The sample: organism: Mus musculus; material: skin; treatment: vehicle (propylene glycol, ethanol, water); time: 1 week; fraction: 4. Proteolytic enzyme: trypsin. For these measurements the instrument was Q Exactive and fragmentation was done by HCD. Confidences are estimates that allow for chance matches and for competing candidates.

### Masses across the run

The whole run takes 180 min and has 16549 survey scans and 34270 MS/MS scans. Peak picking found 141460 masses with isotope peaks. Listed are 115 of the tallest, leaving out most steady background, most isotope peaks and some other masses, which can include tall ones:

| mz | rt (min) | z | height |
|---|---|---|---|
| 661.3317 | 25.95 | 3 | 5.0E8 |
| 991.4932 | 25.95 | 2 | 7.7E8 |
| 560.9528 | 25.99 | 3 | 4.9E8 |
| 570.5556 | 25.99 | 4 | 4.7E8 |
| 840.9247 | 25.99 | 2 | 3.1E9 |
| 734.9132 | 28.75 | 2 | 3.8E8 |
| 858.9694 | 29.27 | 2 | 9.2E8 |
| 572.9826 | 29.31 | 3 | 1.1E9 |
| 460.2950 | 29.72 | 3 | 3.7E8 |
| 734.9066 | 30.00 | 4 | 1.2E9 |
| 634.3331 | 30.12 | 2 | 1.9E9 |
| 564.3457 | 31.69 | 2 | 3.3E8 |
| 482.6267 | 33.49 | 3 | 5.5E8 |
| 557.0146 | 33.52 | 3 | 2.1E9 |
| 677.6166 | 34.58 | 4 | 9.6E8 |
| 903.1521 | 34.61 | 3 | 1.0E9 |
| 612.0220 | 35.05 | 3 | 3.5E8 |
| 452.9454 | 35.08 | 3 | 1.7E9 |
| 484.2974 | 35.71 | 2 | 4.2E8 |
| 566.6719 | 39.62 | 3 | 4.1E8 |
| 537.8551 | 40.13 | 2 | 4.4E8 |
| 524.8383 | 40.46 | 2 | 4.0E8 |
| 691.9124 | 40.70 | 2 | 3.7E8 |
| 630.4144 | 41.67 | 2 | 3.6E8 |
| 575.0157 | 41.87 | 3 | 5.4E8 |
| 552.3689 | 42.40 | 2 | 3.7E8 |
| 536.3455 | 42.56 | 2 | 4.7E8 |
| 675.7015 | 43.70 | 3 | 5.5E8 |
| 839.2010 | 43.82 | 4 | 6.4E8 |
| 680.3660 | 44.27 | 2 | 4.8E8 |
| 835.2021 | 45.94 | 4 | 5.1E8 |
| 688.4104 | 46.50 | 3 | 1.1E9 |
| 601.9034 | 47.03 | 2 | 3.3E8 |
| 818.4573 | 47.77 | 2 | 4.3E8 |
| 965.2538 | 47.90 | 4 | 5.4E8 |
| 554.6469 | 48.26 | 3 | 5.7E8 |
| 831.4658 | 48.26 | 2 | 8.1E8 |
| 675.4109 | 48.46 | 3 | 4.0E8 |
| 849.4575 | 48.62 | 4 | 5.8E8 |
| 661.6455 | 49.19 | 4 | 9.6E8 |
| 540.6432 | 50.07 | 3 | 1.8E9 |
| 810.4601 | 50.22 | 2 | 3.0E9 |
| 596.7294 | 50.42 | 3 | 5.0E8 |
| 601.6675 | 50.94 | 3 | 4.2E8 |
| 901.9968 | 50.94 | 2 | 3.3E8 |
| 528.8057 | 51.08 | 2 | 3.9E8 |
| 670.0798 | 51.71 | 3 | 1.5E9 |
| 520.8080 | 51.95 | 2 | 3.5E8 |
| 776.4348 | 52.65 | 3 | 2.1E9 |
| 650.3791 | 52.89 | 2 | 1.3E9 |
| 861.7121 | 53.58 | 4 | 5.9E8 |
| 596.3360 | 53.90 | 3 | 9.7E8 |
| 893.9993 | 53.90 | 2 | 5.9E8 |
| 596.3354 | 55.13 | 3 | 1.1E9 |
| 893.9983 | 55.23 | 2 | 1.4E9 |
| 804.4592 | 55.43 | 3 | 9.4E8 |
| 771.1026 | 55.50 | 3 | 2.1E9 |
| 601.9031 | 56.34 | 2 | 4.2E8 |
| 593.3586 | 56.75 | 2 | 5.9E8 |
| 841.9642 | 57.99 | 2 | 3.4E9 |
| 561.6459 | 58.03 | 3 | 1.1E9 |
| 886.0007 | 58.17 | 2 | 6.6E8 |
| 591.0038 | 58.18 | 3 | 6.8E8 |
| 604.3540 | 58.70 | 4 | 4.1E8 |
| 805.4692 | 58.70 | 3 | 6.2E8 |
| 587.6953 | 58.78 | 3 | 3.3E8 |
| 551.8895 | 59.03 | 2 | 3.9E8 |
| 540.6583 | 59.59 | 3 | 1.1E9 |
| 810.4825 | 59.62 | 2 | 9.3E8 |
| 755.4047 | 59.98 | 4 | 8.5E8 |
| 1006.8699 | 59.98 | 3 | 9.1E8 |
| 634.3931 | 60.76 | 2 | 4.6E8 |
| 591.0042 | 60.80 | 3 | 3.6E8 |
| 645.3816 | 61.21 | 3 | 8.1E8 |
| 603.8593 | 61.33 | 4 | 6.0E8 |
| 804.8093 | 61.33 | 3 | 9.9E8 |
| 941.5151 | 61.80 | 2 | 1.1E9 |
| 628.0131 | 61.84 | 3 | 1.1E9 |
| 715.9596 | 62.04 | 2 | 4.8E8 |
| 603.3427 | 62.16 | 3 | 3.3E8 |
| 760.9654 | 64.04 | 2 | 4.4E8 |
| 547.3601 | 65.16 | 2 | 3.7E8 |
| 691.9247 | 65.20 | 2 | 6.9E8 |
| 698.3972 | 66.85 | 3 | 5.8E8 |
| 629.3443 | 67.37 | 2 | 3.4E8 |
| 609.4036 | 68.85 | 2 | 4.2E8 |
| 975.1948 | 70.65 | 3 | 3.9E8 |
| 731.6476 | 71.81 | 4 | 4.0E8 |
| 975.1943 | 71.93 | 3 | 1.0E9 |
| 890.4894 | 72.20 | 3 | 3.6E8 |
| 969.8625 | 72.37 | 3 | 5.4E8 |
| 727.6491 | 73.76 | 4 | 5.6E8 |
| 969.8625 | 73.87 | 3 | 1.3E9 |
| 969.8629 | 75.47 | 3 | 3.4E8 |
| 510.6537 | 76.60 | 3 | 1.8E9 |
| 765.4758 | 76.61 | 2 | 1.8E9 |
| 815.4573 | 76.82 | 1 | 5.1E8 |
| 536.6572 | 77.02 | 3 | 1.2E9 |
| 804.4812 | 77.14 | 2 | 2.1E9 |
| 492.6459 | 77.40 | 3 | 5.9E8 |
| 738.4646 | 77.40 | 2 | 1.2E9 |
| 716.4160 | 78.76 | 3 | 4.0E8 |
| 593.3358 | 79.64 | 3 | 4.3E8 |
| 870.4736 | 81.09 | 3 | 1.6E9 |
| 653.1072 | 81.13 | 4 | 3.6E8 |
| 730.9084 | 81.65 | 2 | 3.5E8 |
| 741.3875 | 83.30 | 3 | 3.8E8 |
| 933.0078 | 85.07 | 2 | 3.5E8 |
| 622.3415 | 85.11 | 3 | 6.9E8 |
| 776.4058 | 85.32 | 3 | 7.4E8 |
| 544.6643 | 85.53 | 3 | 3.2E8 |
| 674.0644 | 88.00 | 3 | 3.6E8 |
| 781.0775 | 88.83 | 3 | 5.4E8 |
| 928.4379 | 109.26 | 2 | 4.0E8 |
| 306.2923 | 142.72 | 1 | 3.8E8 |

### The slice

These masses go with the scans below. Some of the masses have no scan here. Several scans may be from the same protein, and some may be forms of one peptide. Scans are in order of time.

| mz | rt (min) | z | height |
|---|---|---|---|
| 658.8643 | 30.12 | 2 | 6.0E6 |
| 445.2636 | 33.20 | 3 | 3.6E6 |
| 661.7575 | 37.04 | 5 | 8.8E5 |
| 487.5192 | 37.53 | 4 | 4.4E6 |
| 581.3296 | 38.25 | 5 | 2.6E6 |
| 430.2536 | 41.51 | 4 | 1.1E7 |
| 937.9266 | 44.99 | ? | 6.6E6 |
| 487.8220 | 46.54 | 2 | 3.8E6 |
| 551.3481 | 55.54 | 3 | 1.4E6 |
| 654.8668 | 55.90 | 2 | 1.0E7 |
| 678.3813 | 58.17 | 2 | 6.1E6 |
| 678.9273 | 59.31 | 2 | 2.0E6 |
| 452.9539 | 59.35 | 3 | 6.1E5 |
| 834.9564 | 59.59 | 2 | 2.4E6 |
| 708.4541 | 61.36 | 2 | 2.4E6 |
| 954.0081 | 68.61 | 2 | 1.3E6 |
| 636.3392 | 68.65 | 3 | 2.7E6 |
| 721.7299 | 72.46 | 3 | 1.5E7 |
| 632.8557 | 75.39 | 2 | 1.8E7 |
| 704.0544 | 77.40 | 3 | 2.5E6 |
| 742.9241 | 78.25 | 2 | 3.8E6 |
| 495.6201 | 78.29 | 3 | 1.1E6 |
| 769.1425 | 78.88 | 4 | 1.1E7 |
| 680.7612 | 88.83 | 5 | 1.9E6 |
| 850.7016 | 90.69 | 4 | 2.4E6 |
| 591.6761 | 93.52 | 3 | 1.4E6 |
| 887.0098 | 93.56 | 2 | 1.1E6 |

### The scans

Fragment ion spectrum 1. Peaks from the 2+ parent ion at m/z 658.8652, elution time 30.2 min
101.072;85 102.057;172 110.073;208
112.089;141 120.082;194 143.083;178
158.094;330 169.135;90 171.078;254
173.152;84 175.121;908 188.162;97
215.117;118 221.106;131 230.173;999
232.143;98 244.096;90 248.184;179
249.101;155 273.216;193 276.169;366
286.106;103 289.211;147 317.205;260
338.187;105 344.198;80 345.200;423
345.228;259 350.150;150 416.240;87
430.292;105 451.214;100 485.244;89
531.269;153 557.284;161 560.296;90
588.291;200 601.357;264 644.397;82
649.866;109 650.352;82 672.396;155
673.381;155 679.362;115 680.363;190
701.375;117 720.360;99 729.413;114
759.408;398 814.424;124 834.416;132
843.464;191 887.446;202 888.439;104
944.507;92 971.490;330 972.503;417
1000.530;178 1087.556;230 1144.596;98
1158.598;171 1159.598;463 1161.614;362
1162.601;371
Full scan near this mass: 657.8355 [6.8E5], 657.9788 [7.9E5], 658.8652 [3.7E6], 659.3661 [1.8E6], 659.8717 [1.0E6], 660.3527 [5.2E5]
Shortlist:
1. [+229.1629]-SLGNAGNEIGR (almost certain)
Ions assigned:
230.17 cleaved tag
175.12 y1
972.50 b8
158.09 y1-NH3
601.36 b4
317.21 b1
345.23 y3
887.45 y9
843.46 b7
1000.53 y10
102.06 immonium E
672.40 b5
289.21 a1
112.09 immonium R-NH3
215.12 y2-NH3
729.41 b6
649.87 precursor-H2O^2+
430.29 b2
232.14 y2
944.51 a8
644.40 a5
650.35 precursor-NH3^2+

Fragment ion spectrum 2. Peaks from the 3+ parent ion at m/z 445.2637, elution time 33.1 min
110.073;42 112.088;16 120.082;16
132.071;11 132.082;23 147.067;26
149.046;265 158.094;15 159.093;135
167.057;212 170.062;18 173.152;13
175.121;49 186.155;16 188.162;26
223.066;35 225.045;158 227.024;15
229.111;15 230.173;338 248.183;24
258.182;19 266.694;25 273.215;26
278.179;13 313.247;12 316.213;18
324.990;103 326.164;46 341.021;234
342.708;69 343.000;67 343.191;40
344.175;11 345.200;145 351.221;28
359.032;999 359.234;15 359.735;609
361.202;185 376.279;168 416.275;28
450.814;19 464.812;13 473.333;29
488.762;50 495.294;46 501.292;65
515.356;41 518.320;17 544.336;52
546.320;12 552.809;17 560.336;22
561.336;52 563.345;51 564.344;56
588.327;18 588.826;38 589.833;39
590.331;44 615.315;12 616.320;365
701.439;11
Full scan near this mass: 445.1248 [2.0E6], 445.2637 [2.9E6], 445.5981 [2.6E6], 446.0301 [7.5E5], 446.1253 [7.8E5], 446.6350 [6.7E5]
Shortlist:
1. [+229.1629]-DVGDWRK[+229.1629] (highly likely)
Ions assigned:
359.74 y3^2+
616.32 b4
230.17 cleaved tag
376.28 y1
345.20 b1
159.09 immonium W
501.29 b3
495.29 y6^2+
515.36 y2-NH3
351.22 y3-NH3^2+
416.28 a2
266.69 y2^2+
258.18 y2-NH3^2+
588.33 a4
112.09 immonium R-NH3
701.44 y3-NH3

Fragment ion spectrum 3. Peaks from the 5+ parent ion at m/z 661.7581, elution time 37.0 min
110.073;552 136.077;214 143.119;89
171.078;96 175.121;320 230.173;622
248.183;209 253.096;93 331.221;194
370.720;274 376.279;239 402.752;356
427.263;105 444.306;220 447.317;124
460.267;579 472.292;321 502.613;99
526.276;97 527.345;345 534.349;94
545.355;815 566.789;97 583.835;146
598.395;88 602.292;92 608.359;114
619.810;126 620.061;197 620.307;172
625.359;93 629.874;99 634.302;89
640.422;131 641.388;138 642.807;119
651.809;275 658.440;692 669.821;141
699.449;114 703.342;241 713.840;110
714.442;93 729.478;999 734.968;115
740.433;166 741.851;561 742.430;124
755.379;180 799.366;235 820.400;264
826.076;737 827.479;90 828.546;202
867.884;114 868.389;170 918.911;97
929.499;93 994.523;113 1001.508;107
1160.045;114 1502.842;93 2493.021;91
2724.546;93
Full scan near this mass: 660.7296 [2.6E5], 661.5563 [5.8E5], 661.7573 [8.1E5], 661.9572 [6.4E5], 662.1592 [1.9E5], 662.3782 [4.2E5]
Shortlist:
1. [+229.1629]-TITIAVPDK[+229.1629]ATHDGSSC[+57.0215]GDDRNSAK[+229.1629] at M+1 (almost certain)
Ions assigned:
729.48 b5
545.36 b3
826.08 y19^3+
658.44 b4
230.17 cleaved tag
460.27 y6^2+
741.85 y12^2+
110.07 immonium H
402.75 y5^2+
527.35 b3-H2O
376.28 y1
799.37 y13^2+
444.31 b2
828.55 b6
331.22 b1
755.38 y17^3+
669.82 y10^2+
641.39 int. PDK[+229.1629]A
447.32 y2
734.97 b10^2+
699.45 b9^2+
534.35 y3
253.10 int. HD

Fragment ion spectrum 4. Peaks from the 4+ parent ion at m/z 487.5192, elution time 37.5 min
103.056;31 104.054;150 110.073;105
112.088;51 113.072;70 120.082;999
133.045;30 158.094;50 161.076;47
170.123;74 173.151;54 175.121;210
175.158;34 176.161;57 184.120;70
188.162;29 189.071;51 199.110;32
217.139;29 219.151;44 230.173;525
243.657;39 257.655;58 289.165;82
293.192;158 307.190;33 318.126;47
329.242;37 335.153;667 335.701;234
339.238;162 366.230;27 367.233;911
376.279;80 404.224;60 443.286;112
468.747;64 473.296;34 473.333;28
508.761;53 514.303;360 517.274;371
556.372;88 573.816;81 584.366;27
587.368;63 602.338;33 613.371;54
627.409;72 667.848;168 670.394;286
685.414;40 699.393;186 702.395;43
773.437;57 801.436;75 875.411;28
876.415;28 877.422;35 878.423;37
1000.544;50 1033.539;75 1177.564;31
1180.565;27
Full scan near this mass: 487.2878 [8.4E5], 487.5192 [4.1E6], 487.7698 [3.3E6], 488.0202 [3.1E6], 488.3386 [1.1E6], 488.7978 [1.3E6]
Shortlist:
1. [+229.1629]-HFVGMLPEK[+229.1629]DC[+57.0215]R (almost certain)
Ions assigned:
120.08 immonium F
367.23 b1
335.15 y2
230.17 cleaved tag
517.27 y6^2+
514.30 b2
670.39 b4
335.70 b4^2+
175.12 y1
699.39 int. PEK[+229.1629]D
667.85 y9^2+
339.24 a1
104.05 immonium M
110.07 immonium H
573.82 y7^2+
1033.54 y6
801.44 b5
184.12 b1^2+
468.75 y5^2+
404.22 y4^2+
257.66 b2^2+
773.44 a5
613.37 b3
508.76 y6-NH3^2+
112.09 immonium R-NH3
189.07 int. GM
158.09 y1-NH3
318.13 y2-NH3
161.08 int. GM-CO
473.30 int. K[+229.1629]D
602.34 int. EK[+229.1629]D
307.19 b3^2+
133.05 immonium C(cam)
584.37 int. PEK[+229.1629]

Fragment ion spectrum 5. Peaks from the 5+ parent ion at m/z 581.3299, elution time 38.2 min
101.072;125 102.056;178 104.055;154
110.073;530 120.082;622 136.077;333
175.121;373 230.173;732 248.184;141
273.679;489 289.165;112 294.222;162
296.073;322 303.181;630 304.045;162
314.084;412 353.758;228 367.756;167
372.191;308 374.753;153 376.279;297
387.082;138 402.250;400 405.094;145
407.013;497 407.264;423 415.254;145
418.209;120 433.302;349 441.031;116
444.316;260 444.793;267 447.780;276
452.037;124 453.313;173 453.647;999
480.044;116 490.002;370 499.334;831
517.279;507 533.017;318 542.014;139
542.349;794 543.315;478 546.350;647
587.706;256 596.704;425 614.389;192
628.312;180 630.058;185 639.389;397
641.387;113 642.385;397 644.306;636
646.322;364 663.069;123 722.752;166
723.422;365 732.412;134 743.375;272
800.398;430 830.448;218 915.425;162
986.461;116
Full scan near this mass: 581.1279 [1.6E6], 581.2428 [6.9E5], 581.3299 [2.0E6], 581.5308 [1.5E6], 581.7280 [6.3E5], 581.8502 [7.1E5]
Shortlist:
1. [+229.1629]-K[+229.1629]FPGIK[+229.1629]HEYQAN[+0.9840]GPEDLNR at M+1 (highly likely)
Ions assigned:
453.65 b6^3+
499.33 b7^3+
542.35 b8^3+
230.17 cleaved tag
120.08 immonium F
110.07 immonium H
517.28 y4
800.40 y7
596.70 b9^3+
402.25 y3
639.39 b10^3+
175.12 y1
646.32 y5
136.08 immonium Y
372.19 y6^2+
743.38 y6
444.79 b4^2+
628.31 y5-H2O
102.06 immonium E
367.76 b2^2+
915.43 y8
294.22 b1^2+
101.07 immonium Q
663.07 b11^3+
986.46 y9
289.17 y2

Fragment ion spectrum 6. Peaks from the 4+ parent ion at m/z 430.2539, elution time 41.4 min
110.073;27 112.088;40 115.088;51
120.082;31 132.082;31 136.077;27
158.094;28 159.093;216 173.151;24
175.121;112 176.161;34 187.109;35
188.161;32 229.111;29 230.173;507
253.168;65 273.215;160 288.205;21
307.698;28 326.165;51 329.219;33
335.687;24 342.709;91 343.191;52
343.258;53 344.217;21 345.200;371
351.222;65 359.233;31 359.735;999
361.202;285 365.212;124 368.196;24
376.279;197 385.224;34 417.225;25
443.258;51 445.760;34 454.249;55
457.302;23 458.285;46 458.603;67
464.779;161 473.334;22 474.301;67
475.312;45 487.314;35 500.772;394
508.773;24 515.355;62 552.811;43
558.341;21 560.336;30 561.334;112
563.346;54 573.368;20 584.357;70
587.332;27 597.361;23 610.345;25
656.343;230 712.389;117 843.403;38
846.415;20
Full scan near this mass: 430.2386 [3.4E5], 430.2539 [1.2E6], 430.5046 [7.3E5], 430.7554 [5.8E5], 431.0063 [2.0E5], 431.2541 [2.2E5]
Compared with scan 2, the neutral mass is about 384.22 Da heavier. Recurring here: that scan's b1, y1 and y3^2+.
Shortlist:
1. [+229.1629]-DLRDVGDWRK[+229.1629] (almost certain)
Ions assigned:
359.74 y3^2+
230.17 cleaved tag
500.77 b7^2+
345.20 b1
159.09 immonium W
376.28 y1
365.21 b4^2+
712.39 b4-NH3
458.60 y9^3+
351.22 y3-NH3^2+
515.36 y2-NH3
343.19 int. WR
443.26 b6^2+
458.29 b2
552.81 y7^2+
112.09 immonium R-NH3
385.22 int. LRD
445.76 y5^2+
307.70 b3^2+
597.36 b3-NH3

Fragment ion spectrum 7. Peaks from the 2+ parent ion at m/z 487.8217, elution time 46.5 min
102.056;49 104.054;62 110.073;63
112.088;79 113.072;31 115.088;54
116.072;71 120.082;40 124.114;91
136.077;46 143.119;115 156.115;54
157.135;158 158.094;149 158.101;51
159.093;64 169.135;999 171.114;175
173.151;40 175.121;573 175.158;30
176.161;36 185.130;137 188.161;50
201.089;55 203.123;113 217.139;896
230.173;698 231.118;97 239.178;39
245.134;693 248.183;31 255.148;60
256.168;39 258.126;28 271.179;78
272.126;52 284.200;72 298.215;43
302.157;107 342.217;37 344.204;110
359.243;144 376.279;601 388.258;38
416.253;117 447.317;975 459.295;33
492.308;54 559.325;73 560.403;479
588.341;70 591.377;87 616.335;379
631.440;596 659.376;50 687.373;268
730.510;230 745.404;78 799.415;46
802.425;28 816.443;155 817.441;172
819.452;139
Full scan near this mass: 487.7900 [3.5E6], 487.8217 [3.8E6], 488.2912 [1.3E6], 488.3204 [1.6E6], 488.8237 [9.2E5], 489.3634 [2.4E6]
Shortlist:
1. LMVALAK[+229.1629] (highly likely)
Ions assigned:
447.32 y2
217.14 a2
230.17 cleaved tag
245.13 b2
376.28 y1
631.44 y4
560.40 y3
730.51 y5
171.11 int. VA
157.14 int. AL-CO
185.13 int. AL
143.12 int. VA-CO
203.12 int. MV-CO
344.20 b3
302.16 int. MVA
231.12 int. MV
284.20 int. VAL
104.05 immonium M
256.17 int. ALA

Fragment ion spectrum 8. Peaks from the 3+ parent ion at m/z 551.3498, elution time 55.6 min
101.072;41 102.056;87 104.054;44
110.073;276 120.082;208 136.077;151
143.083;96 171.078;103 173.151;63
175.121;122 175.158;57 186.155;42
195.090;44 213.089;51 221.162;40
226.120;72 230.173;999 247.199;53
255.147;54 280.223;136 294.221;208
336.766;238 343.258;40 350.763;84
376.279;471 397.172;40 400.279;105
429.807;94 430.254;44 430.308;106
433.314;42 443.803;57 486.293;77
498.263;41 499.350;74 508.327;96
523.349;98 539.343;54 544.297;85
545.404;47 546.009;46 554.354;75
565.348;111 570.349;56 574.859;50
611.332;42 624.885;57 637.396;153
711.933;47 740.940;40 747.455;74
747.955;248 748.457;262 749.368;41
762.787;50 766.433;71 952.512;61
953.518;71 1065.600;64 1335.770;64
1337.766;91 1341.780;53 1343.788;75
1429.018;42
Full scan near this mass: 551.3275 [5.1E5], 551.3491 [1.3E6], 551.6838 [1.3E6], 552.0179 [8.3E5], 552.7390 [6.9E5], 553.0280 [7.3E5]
Shortlist:
1. [+229.1629]-K[+229.1629]LWENFK[+229.1629] (almost certain)
Ions assigned:
230.17 cleaved tag
376.28 y1
120.08 immonium F
294.22 b1^2+
637.40 y3
565.35 b5^2+
523.35 y2
508.33 b4^2+
102.06 immonium E
350.76 b2^2+
766.43 y4
953.52 y5 iso1
1065.60 y6
952.51 y5
443.80 b3^2+

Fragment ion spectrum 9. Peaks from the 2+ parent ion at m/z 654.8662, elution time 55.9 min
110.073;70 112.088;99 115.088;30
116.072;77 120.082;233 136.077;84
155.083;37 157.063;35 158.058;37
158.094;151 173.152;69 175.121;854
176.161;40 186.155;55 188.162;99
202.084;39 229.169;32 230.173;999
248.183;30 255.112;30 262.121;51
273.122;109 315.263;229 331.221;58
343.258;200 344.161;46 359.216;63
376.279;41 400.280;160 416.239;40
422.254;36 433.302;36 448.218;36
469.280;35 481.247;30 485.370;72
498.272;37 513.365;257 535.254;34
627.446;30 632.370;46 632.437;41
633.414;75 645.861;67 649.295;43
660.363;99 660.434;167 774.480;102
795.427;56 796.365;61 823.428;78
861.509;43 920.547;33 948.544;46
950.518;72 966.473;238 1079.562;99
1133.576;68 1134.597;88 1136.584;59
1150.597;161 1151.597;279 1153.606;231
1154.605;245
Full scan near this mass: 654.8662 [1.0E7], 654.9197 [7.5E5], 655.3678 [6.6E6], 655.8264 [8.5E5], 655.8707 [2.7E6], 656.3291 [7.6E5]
Shortlist:
1. [+229.1629]-IGLFNSSADR (almost certain)
Ions assigned:
230.17 cleaved tag
175.12 y1
513.37 b3
966.47 y9
120.08 immonium F
315.26 a1
343.26 b1
660.43 b4
400.28 b2
158.09 y1-NH3
273.12 y2-NH3
774.48 b5
112.09 immonium R-NH3
485.37 a3
645.86 precursor-H2O^2+
796.37 y7
262.12 int. FN
948.54 b7
344.16 y3-NH3
649.30 y6
861.51 b6
632.44 a4
202.08 int. NS
448.22 y4
535.25 y5
920.55 a7

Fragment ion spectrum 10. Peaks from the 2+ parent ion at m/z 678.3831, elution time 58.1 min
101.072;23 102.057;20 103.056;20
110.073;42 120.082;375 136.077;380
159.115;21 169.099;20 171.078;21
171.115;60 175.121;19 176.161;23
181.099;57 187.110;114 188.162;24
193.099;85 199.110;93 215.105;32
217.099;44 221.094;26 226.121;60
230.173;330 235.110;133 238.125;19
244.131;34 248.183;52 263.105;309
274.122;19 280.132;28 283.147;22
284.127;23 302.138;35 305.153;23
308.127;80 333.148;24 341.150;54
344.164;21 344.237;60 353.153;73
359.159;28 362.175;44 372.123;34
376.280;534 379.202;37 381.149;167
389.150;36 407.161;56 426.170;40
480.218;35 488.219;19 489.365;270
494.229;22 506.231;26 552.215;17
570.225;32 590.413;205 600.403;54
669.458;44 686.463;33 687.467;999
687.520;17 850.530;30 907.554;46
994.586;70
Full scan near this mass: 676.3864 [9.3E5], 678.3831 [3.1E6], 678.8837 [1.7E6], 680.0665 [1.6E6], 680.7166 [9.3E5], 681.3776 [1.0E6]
Shortlist:
1. FDVSGYPTIK[+229.1629] (about even)
2. FDVSGYPTLK[+229.1629] (about even)
The sequence fits with Ile and with Leu.
Ions assigned under the best match:
687.47 y4
376.28 y1
136.08 immonium Y
120.08 immonium F
230.17 cleaved tag
263.11 b2
489.37 y2
590.41 y3
235.11 a2
187.11 int. VS
199.11 int. PT
193.10 int. GY-CO
308.13 int. SGY
994.59 y7
226.12 int. VSG-H2O
171.12 int. PT-CO
181.10 int. PT-H2O
907.55 y6
669.46 y4-H2O
362.18 b3
302.14 int. DVS
244.13 int. VSG
215.11 int. DV
850.53 y5
359.16 int. DVSG
506.23 b5
221.09 int. GY
284.13 int. DVS-H2O
344.16 b3-H2O
159.12 int. VS-CO
169.10 int. VS-H2O
488.22 b5-H2O

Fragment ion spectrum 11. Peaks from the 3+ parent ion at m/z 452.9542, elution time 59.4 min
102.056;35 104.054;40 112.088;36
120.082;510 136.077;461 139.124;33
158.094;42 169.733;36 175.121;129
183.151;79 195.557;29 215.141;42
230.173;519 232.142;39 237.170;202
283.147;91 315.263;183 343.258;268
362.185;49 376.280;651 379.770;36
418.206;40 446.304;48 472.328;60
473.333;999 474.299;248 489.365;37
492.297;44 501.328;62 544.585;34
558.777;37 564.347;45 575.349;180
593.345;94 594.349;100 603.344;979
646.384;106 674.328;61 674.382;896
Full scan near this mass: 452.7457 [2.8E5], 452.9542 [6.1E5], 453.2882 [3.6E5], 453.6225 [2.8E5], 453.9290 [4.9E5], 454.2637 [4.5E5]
Shortlist:
1. [+229.1629]-IMEAPIPK[+229.1629] (almost certain)
Ions assigned:
473.33 y2
603.34 b3
674.38 b4
376.28 y1
230.17 cleaved tag
343.26 b1
474.30 b2
237.17 y2^2+
315.26 a1
575.35 a3
646.38 a4
446.30 a2
104.05 immonium M
102.06 immonium E

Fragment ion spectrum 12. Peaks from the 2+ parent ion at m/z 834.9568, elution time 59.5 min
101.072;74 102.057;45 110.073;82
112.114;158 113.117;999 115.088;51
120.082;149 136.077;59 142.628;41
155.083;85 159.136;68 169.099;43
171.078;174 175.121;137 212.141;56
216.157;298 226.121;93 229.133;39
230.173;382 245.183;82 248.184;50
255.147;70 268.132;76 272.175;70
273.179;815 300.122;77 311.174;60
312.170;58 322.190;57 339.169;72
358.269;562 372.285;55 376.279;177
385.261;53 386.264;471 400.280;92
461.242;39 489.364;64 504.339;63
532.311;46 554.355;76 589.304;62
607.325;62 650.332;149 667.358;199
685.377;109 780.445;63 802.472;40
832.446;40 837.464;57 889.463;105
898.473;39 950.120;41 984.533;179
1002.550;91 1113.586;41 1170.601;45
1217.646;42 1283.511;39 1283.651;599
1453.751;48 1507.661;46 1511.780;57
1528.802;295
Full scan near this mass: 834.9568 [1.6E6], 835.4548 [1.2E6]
Shortlist: no peptide assigned

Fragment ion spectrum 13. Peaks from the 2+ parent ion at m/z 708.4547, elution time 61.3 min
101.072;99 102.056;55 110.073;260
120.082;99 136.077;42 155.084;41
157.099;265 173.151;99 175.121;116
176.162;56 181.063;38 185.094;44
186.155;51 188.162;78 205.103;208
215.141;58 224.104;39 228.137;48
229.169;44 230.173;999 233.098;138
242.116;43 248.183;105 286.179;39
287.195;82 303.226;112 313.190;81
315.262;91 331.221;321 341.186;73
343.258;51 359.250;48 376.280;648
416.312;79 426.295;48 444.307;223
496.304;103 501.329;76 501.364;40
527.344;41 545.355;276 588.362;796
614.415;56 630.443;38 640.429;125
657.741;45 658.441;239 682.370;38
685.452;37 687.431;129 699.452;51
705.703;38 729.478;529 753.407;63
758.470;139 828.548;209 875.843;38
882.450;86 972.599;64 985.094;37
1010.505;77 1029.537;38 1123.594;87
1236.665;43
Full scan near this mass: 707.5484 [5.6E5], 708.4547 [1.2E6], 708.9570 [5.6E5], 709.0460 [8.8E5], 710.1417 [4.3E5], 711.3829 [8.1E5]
Shortlist:
1. [+229.1629]-TITIAVPDK[+229.1629] (almost certain)
Ions assigned:
230.17 cleaved tag
588.36 y3
376.28 y1
729.48 b5
331.22 b1
545.36 b3
658.44 b4
444.31 b2
828.55 b6
758.47 y5
687.43 y4
640.43 b4-H2O
303.23 a1
416.31 a2
972.60 y7
215.14 int. IT
699.45 precursor-H2O^2+
426.30 b2-H2O
359.25 y1-NH3
527.34 b3-H2O
286.18 int. TIA
630.44 a4

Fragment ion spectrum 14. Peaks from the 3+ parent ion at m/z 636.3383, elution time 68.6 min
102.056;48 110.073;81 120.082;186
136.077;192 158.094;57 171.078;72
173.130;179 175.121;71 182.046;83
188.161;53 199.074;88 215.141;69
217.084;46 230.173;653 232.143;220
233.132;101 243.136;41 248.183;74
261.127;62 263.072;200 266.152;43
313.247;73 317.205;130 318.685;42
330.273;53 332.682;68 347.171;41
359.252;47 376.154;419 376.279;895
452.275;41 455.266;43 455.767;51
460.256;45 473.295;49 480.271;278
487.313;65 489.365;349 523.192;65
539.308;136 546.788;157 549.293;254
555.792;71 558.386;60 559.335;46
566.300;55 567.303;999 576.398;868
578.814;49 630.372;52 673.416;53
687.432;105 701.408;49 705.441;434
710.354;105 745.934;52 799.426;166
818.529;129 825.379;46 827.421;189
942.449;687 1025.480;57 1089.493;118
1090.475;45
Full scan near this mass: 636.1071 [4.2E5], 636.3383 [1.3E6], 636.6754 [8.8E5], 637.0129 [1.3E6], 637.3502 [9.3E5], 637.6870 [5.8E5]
Shortlist:
1. [+229.1629]-SYSPYDM[+15.9949]LESIK[+229.1629] (almost certain)
Ions assigned:
567.30 b3
376.28 y1
576.40 y3
942.45 b6
230.17 cleaved tag
705.44 y4
376.15 int. PYD
489.37 y2
480.27 b2
549.29 b3-H2O
263.07 int. DM[+15.9949]
136.08 immonium Y
827.42 b5
799.43 a5
539.31 a3
317.21 b1
818.53 y5
1089.49 b7
687.43 y4-H2O
233.13 int. PY-CO
199.07 int. ES-H2O
215.14 int. LE-CO
523.19 int. PYDM[+15.9949]
261.13 int. PY
558.39 y3-H2O
102.06 immonium E
359.25 y1-NH3
217.08 int. ES
243.14 int. LE
452.28 a2

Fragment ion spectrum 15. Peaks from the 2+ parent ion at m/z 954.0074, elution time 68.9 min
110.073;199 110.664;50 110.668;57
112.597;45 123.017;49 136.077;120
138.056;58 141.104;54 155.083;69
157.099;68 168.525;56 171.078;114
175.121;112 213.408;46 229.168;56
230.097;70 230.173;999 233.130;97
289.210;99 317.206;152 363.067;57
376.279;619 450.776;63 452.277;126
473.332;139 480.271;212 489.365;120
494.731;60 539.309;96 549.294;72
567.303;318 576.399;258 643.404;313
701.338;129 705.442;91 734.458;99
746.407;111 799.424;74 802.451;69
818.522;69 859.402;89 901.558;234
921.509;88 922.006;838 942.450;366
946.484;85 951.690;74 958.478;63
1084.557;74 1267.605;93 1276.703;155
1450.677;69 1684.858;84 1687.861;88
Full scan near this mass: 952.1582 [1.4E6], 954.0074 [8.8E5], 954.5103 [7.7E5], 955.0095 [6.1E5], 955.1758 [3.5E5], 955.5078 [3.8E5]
Same neutral mass as scan 14, at another charge and at about the same time. Recurring here: that scan's b2, b3, b6, y1, y2, y3, y4 and y5.
Shortlist:
1. [+229.1629]-SYSPYDM[+15.9949]LESIK[+229.1629] (almost certain)
Ions assigned:
230.17 cleaved tag
922.01 precursor-CH4SO^2+
376.28 y1
942.45 b6
567.30 b3
576.40 y3
480.27 b2
1276.70 y9-CH4SO
317.21 b1
452.28 a2
489.37 y2
136.08 immonium Y
289.21 a1
539.31 a3
705.44 y4
549.29 b3-H2O
818.52 y5

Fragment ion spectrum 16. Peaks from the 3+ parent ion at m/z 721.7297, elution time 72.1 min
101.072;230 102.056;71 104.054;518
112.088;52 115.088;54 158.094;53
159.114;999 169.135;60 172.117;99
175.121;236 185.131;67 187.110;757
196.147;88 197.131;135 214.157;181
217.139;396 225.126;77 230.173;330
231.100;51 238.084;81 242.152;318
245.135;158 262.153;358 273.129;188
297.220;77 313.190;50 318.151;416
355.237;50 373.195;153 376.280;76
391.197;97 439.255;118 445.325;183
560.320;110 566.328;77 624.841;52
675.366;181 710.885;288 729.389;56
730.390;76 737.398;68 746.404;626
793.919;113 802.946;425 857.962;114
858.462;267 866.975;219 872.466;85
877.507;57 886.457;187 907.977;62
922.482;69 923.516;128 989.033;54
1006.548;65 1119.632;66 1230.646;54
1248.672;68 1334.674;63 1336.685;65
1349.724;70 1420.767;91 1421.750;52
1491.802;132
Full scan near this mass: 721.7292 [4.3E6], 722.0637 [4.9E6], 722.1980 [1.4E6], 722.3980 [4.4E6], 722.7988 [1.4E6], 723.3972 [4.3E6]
Shortlist:
1. SVMLQIAATELEK[+229.1629]EESR (almost certain)
Ions assigned:
159.11 a2
187.11 b2
746.40 y11^2+
104.05 immonium M
802.95 y12^2+
318.15 b3
217.14 int. ML-CO
262.15 y2
230.17 cleaved tag
242.15 int. LQ
710.89 y10^2+
858.46 y13-NH3^2+
175.12 y1
101.07 immonium Q
866.98 y13^2+
214.16 int. LQ-CO
675.37 y9^2+
245.14 int. ML
373.20 int. MLQ
1491.80 y11
923.52 y14^2+
439.26 y5^2+
560.32 y7^2+
391.20 y3
1420.77 y10
102.06 immonium E
1349.72 y9
1248.67 y8
737.40 y11-H2O^2+
185.13 int. IA
1119.63 y7
1006.55 y6
877.51 y5
989.03 y15^2+
158.09 y1-NH3
112.09 immonium R-NH3
624.84 y8^2+
231.10 int. TE
313.19 int. QIA
355.24 int. LQI

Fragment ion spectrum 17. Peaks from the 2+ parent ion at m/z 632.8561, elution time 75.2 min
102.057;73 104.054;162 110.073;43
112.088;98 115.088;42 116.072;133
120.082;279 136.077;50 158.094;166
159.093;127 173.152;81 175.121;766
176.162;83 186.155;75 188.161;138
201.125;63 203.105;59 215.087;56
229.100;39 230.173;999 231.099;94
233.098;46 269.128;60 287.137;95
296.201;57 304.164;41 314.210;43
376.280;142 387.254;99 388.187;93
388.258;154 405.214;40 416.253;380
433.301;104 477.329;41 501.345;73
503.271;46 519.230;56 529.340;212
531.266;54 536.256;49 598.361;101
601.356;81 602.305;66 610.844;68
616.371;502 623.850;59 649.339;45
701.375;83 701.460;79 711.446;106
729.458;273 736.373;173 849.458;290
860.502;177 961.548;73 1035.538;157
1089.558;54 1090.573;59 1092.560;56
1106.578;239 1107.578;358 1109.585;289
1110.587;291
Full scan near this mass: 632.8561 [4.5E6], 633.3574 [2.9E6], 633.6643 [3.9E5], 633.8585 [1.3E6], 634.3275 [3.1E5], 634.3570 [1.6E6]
Shortlist:
1. [+229.1629]-WISIMTER (almost certain)
Ions assigned:
230.17 cleaved tag
175.12 y1
616.37 b3
416.25 b1
849.46 y7
729.46 b4
529.34 b2
860.50 b5
736.37 y6
158.09 y1-NH3
104.05 immonium M
388.26 a1
159.09 immonium W
711.45 b4-H2O
598.36 b3-H2O
112.09 immonium R-NH3
287.14 y2-NH3
231.10 int. TE
388.19 y3-NH3
701.46 a4
961.55 b6
102.06 immonium E
501.35 a2
201.13 int. IS
623.85 precursor-H2O^2+
203.11 int. TE-CO
296.20 int. ISI-H2O
519.23 y4-NH3
215.09 int. MT-H2O
536.26 y4
233.10 int. MT
649.34 y5
314.21 int. ISI
304.16 y2
405.21 y3

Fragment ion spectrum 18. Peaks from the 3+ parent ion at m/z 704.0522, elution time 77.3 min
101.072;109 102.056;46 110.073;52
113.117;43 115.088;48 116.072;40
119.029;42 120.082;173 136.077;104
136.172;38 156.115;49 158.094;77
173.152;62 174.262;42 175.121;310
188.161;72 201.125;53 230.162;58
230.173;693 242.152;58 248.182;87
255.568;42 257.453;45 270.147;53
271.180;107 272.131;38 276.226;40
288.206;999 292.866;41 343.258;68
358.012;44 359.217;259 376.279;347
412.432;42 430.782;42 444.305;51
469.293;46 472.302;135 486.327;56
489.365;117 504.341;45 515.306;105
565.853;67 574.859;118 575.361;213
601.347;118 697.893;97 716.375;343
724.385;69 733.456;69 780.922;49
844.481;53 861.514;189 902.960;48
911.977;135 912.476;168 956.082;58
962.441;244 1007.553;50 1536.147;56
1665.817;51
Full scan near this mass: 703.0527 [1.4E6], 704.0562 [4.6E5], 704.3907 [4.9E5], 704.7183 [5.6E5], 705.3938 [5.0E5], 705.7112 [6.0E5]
Shortlist:
1. [+229.1629]-ELEDMN[+0.9840]QK[+229.1629]LFDLR (almost certain)
Ions assigned:
288.21 y2
230.17 cleaved tag
716.38 b4
175.12 y1
359.22 b1
962.44 b6
120.08 immonium F
912.48 b11^2+ iso1
472.30 b2
911.98 b11^2+
574.86 y7^2+
601.35 b3
101.07 immonium Q
271.18 y2-NH3
697.89 y9^2+
158.09 y1-NH3
724.39 b8^2+
733.46 int. K[+229.1629]LFD
565.85 y7-H2O^2+
486.33 int. QK[+229.1629]
444.31 a2
780.92 b9^2+
102.06 immonium E

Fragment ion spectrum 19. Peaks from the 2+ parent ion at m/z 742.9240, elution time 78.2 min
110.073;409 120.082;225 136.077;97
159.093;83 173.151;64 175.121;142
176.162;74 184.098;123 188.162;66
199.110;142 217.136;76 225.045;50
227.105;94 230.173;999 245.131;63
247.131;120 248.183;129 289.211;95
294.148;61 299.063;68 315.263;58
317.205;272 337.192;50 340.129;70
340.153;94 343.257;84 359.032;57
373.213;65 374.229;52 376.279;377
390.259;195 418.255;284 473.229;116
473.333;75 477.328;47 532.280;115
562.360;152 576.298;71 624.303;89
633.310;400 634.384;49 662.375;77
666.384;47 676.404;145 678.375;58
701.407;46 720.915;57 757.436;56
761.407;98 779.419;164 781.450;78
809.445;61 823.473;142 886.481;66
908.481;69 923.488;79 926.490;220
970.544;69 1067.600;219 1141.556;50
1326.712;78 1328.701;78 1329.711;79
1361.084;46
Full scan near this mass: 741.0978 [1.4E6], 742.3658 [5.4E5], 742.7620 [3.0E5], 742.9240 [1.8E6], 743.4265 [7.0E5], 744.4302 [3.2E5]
Shortlist:
1. [+229.1629]-STPFFNWK[+229.1629] (almost certain)
Ions assigned:
230.17 cleaved tag
376.28 y1
418.26 b2
317.21 b1
120.08 immonium F
1067.60 y6
390.26 a2
562.36 y2
676.40 y3
823.47 y4
289.21 a1
159.09 immonium W
923.49 b6
781.45 a5
662.38 b4
970.54 y5
809.45 b5
634.38 a4

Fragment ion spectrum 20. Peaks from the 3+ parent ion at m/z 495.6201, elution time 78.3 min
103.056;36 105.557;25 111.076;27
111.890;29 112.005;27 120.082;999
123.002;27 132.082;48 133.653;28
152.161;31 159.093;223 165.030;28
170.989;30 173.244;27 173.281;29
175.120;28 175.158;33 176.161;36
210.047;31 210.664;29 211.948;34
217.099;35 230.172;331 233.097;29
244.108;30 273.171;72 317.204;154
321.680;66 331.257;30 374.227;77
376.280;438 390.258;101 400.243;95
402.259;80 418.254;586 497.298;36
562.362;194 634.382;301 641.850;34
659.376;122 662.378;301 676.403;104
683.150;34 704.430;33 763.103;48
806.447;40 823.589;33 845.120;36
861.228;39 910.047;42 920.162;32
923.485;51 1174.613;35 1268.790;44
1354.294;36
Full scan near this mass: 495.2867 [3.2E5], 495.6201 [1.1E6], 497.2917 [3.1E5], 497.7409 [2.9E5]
Same neutral mass as scan 19, in a different charge state and at about the same time. Recurring here: scan 19's b1, b2, b4, b6, y1, y2 and y3.
Shortlist:
1. [+229.1629]-STPFFNWK[+229.1629] (almost certain)
Ions assigned:
120.08 immonium F
418.25 b2
376.28 y1
230.17 cleaved tag
662.38 b4
634.38 a4
159.09 immonium W
562.36 y2
317.20 b1
659.38 y3-NH3
676.40 y3
390.26 a2
400.24 b2-H2O
273.17 y2-NH3^2+
923.49 b6
806.45 y4-NH3
497.30 b3-H2O

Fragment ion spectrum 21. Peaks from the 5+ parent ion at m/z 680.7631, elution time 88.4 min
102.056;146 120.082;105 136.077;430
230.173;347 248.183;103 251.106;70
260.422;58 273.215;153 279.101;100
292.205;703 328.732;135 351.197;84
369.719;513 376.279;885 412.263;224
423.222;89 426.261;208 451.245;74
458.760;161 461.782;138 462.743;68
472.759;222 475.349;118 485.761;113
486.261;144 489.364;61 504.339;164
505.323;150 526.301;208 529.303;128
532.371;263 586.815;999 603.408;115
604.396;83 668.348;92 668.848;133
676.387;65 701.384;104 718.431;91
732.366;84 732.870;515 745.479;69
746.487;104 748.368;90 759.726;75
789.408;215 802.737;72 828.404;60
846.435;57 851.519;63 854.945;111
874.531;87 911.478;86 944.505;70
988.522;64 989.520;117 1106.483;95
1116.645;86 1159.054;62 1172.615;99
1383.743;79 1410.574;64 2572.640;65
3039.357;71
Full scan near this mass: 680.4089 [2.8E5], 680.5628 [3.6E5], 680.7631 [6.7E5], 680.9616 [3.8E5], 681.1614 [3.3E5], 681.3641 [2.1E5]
Shortlist:
1. [+229.1629]-RAEDGSVIDYELIDQDARELYDAGVK[+229.1629] at M+1 (almost certain)
Ions assigned:
586.82 b9^2+
376.28 y1
732.87 b11^2+
136.08 immonium Y
230.17 cleaved tag
532.37 y3
472.76 b7^2+
789.41 b12^2+
102.06 immonium E
668.85 b10^2+ iso1
529.30 b8^2+
475.35 y2
603.41 y4
854.95 y13^2+
701.38 b4
279.10 int. DY
1172.62 b9
668.35 b10^2+
718.43 y5
423.22 b6^2+
911.48 y14^2+
351.20 b4^2+
944.51 b7
251.11 int. DY-CO
828.40 b6-NH3
846.44 y13-NH3^2+

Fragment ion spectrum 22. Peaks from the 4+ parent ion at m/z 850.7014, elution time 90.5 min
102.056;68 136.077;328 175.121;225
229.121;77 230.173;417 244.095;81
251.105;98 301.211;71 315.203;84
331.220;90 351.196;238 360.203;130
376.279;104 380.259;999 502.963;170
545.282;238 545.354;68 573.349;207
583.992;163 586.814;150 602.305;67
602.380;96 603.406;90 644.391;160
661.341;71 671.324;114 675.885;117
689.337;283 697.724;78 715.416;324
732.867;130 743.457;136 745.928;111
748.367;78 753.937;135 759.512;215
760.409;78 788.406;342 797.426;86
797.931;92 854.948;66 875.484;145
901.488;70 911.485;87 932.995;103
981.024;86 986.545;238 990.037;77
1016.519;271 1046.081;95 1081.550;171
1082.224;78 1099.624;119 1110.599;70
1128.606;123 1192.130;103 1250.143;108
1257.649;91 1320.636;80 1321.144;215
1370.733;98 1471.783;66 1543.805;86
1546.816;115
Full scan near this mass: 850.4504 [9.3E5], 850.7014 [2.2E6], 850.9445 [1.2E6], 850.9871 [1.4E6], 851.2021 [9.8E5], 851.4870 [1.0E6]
Shortlist:
1. [+229.1629]-AEDGSVIDYELIDQDARELYDAGVK[+229.1629]R at M+1 (almost certain)
Ions assigned:
380.26 y5^2+
230.17 cleaved tag
788.41 b6
136.08 immonium Y
689.34 b5
1016.52 b8
545.28 b3
175.12 y1
759.51 y5
1321.14 b21^2+ iso1
502.96 y11^3+
583.99 y13^3+
875.48 y13^2+
753.94 y11^2+
671.32 b5-H2O
1192.13 y18^2+
933.00 y14^2+
1046.08 y16^2+
981.02 y15-NH3^2+
244.10 int. DQ
1320.64 b21^2+
697.72 y16^3+
760.41 a6
229.12 int. ID
661.34 a5
301.21 b1
901.49 b7
1110.60 y17^2+
102.06 immonium E
602.31 b4

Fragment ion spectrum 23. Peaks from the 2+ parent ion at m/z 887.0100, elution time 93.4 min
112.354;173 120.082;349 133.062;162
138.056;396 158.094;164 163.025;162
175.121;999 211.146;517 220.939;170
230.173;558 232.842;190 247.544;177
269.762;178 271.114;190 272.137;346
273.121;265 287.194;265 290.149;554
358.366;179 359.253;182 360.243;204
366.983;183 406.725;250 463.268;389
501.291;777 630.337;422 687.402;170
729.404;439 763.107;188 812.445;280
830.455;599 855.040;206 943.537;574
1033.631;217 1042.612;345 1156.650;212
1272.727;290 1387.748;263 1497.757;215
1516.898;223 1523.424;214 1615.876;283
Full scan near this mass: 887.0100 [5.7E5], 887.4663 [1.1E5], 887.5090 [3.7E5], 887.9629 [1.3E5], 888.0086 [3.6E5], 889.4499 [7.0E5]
Shortlist:
1. [+229.1629]-GVDEVTIVNILTN[+0.9840]R (almost certain)
Ions assigned:
175.12 y1
501.29 b3
830.46 b6
943.54 b7
230.17 cleaved tag
290.15 y2
729.40 b5
630.34 b4
272.14 y2-H2O
1042.61 b8
1272.73 y11
812.45 b6-H2O
273.12 y2-NH3
287.19 b1
1387.75 y12
1156.65 b9
158.09 y1-NH3

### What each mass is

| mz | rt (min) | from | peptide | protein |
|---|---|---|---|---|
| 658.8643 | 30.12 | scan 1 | [+229.1629]-SLGNAGNEIGR | Dmkn |
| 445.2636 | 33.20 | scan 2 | [+229.1629]-DVGDWRK[+229.1629] | Tnni2 |
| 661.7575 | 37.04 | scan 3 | [+229.1629]-TITIAVPDK[+229.1629]ATHDGSSC[+57.0215]GDDRNSAK[+229.1629] at M+1 | Lamp2 |
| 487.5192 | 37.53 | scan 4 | [+229.1629]-HFVGMLPEK[+229.1629]DC[+57.0215]R | Dstn |
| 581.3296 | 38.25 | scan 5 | [+229.1629]-K[+229.1629]FPGIK[+229.1629]HEYQAN[+0.9840]GPEDLNR at M+1 | Dstn |
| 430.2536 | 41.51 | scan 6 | [+229.1629]-DLRDVGDWRK[+229.1629] | Tnni2 |
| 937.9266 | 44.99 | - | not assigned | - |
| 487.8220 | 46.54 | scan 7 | LMVALAK[+229.1629] | Anxa2 |
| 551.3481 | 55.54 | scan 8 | [+229.1629]-K[+229.1629]LWENFK[+229.1629] | Dmkn |
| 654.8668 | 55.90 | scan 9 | [+229.1629]-IGLFNSSADR | Gys1 |
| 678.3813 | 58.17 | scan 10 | FDVSGYPTIK[+229.1629] (I or L uncertain) | Pdia4 |
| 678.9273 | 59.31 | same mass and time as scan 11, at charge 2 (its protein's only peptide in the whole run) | [+229.1629]-IMEAPIPK[+229.1629] | Hmgn5 (rests on one peptide) |
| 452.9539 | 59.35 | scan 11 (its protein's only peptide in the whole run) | [+229.1629]-IMEAPIPK[+229.1629] | Hmgn5 (rests on one peptide) |
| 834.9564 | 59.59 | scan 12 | not assigned | - |
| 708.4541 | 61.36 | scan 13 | [+229.1629]-TITIAVPDK[+229.1629] | Lamp2 |
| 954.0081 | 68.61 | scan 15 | [+229.1629]-SYSPYDM[+15.9949]LESIK[+229.1629] | Anxa2 |
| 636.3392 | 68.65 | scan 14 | [+229.1629]-SYSPYDM[+15.9949]LESIK[+229.1629] | Anxa2 |
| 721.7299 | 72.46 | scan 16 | SVMLQIAATELEK[+229.1629]EESR | Tnni2 |
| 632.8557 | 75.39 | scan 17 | [+229.1629]-WISIMTER | Anxa2 |
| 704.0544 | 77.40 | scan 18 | [+229.1629]-ELEDMN[+0.9840]QK[+229.1629]LFDLR | Tnni2 |
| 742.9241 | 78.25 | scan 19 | [+229.1629]-STPFFNWK[+229.1629] | Dmkn |
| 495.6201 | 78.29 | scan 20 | [+229.1629]-STPFFNWK[+229.1629] | Dmkn |
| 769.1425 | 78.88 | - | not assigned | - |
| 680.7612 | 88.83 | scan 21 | [+229.1629]-RAEDGSVIDYELIDQDARELYDAGVK[+229.1629] at M+1 | Anxa2 |
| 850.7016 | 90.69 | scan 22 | [+229.1629]-AEDGSVIDYELIDQDARELYDAGVK[+229.1629]R at M+1 | Anxa2 |
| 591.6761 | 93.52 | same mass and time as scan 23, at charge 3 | [+229.1629]-GVDEVTIVNILTN[+0.9840]R | Anxa2 |
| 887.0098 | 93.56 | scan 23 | [+229.1629]-GVDEVTIVNILTN[+0.9840]R | Anxa2 |

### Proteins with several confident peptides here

- Scans 1, 8, 19 and 20: 3 peptides of Dermokine (Dmkn, Q6P253, Mus musculus). These scans cover residues 97-107, 420-426 and 428-435 of its 517 residues.
- Scans 2, 6, 16 and 18: 4 peptides of Troponin I, fast skeletal muscle (Tnni2, P13412, Mus musculus). These scans cover residues 20-36, 92-104 and 154-163 of its 182 residues.
- Scans 3 and 13: 2 peptides of Lysosome-associated membrane glycoprotein 2 (Lamp2, P17047, Mus musculus). These scans cover residues 59-83 of its 415 residues.
- Scans 4 and 5: 2 peptides of Destrin (Dstn, Q9R0P5, Mus musculus). These scans cover residues 70-81 and 127-145 of its 165 residues.
- Scans 7, 14, 15, 17, 21, 22 and 23: 6 peptides of Annexin A2 (Anxa2, P07356, Mus musculus). These scans cover residues 50-63, 170-176, 179-205, 213-220 and 234-245 of its 339 residues.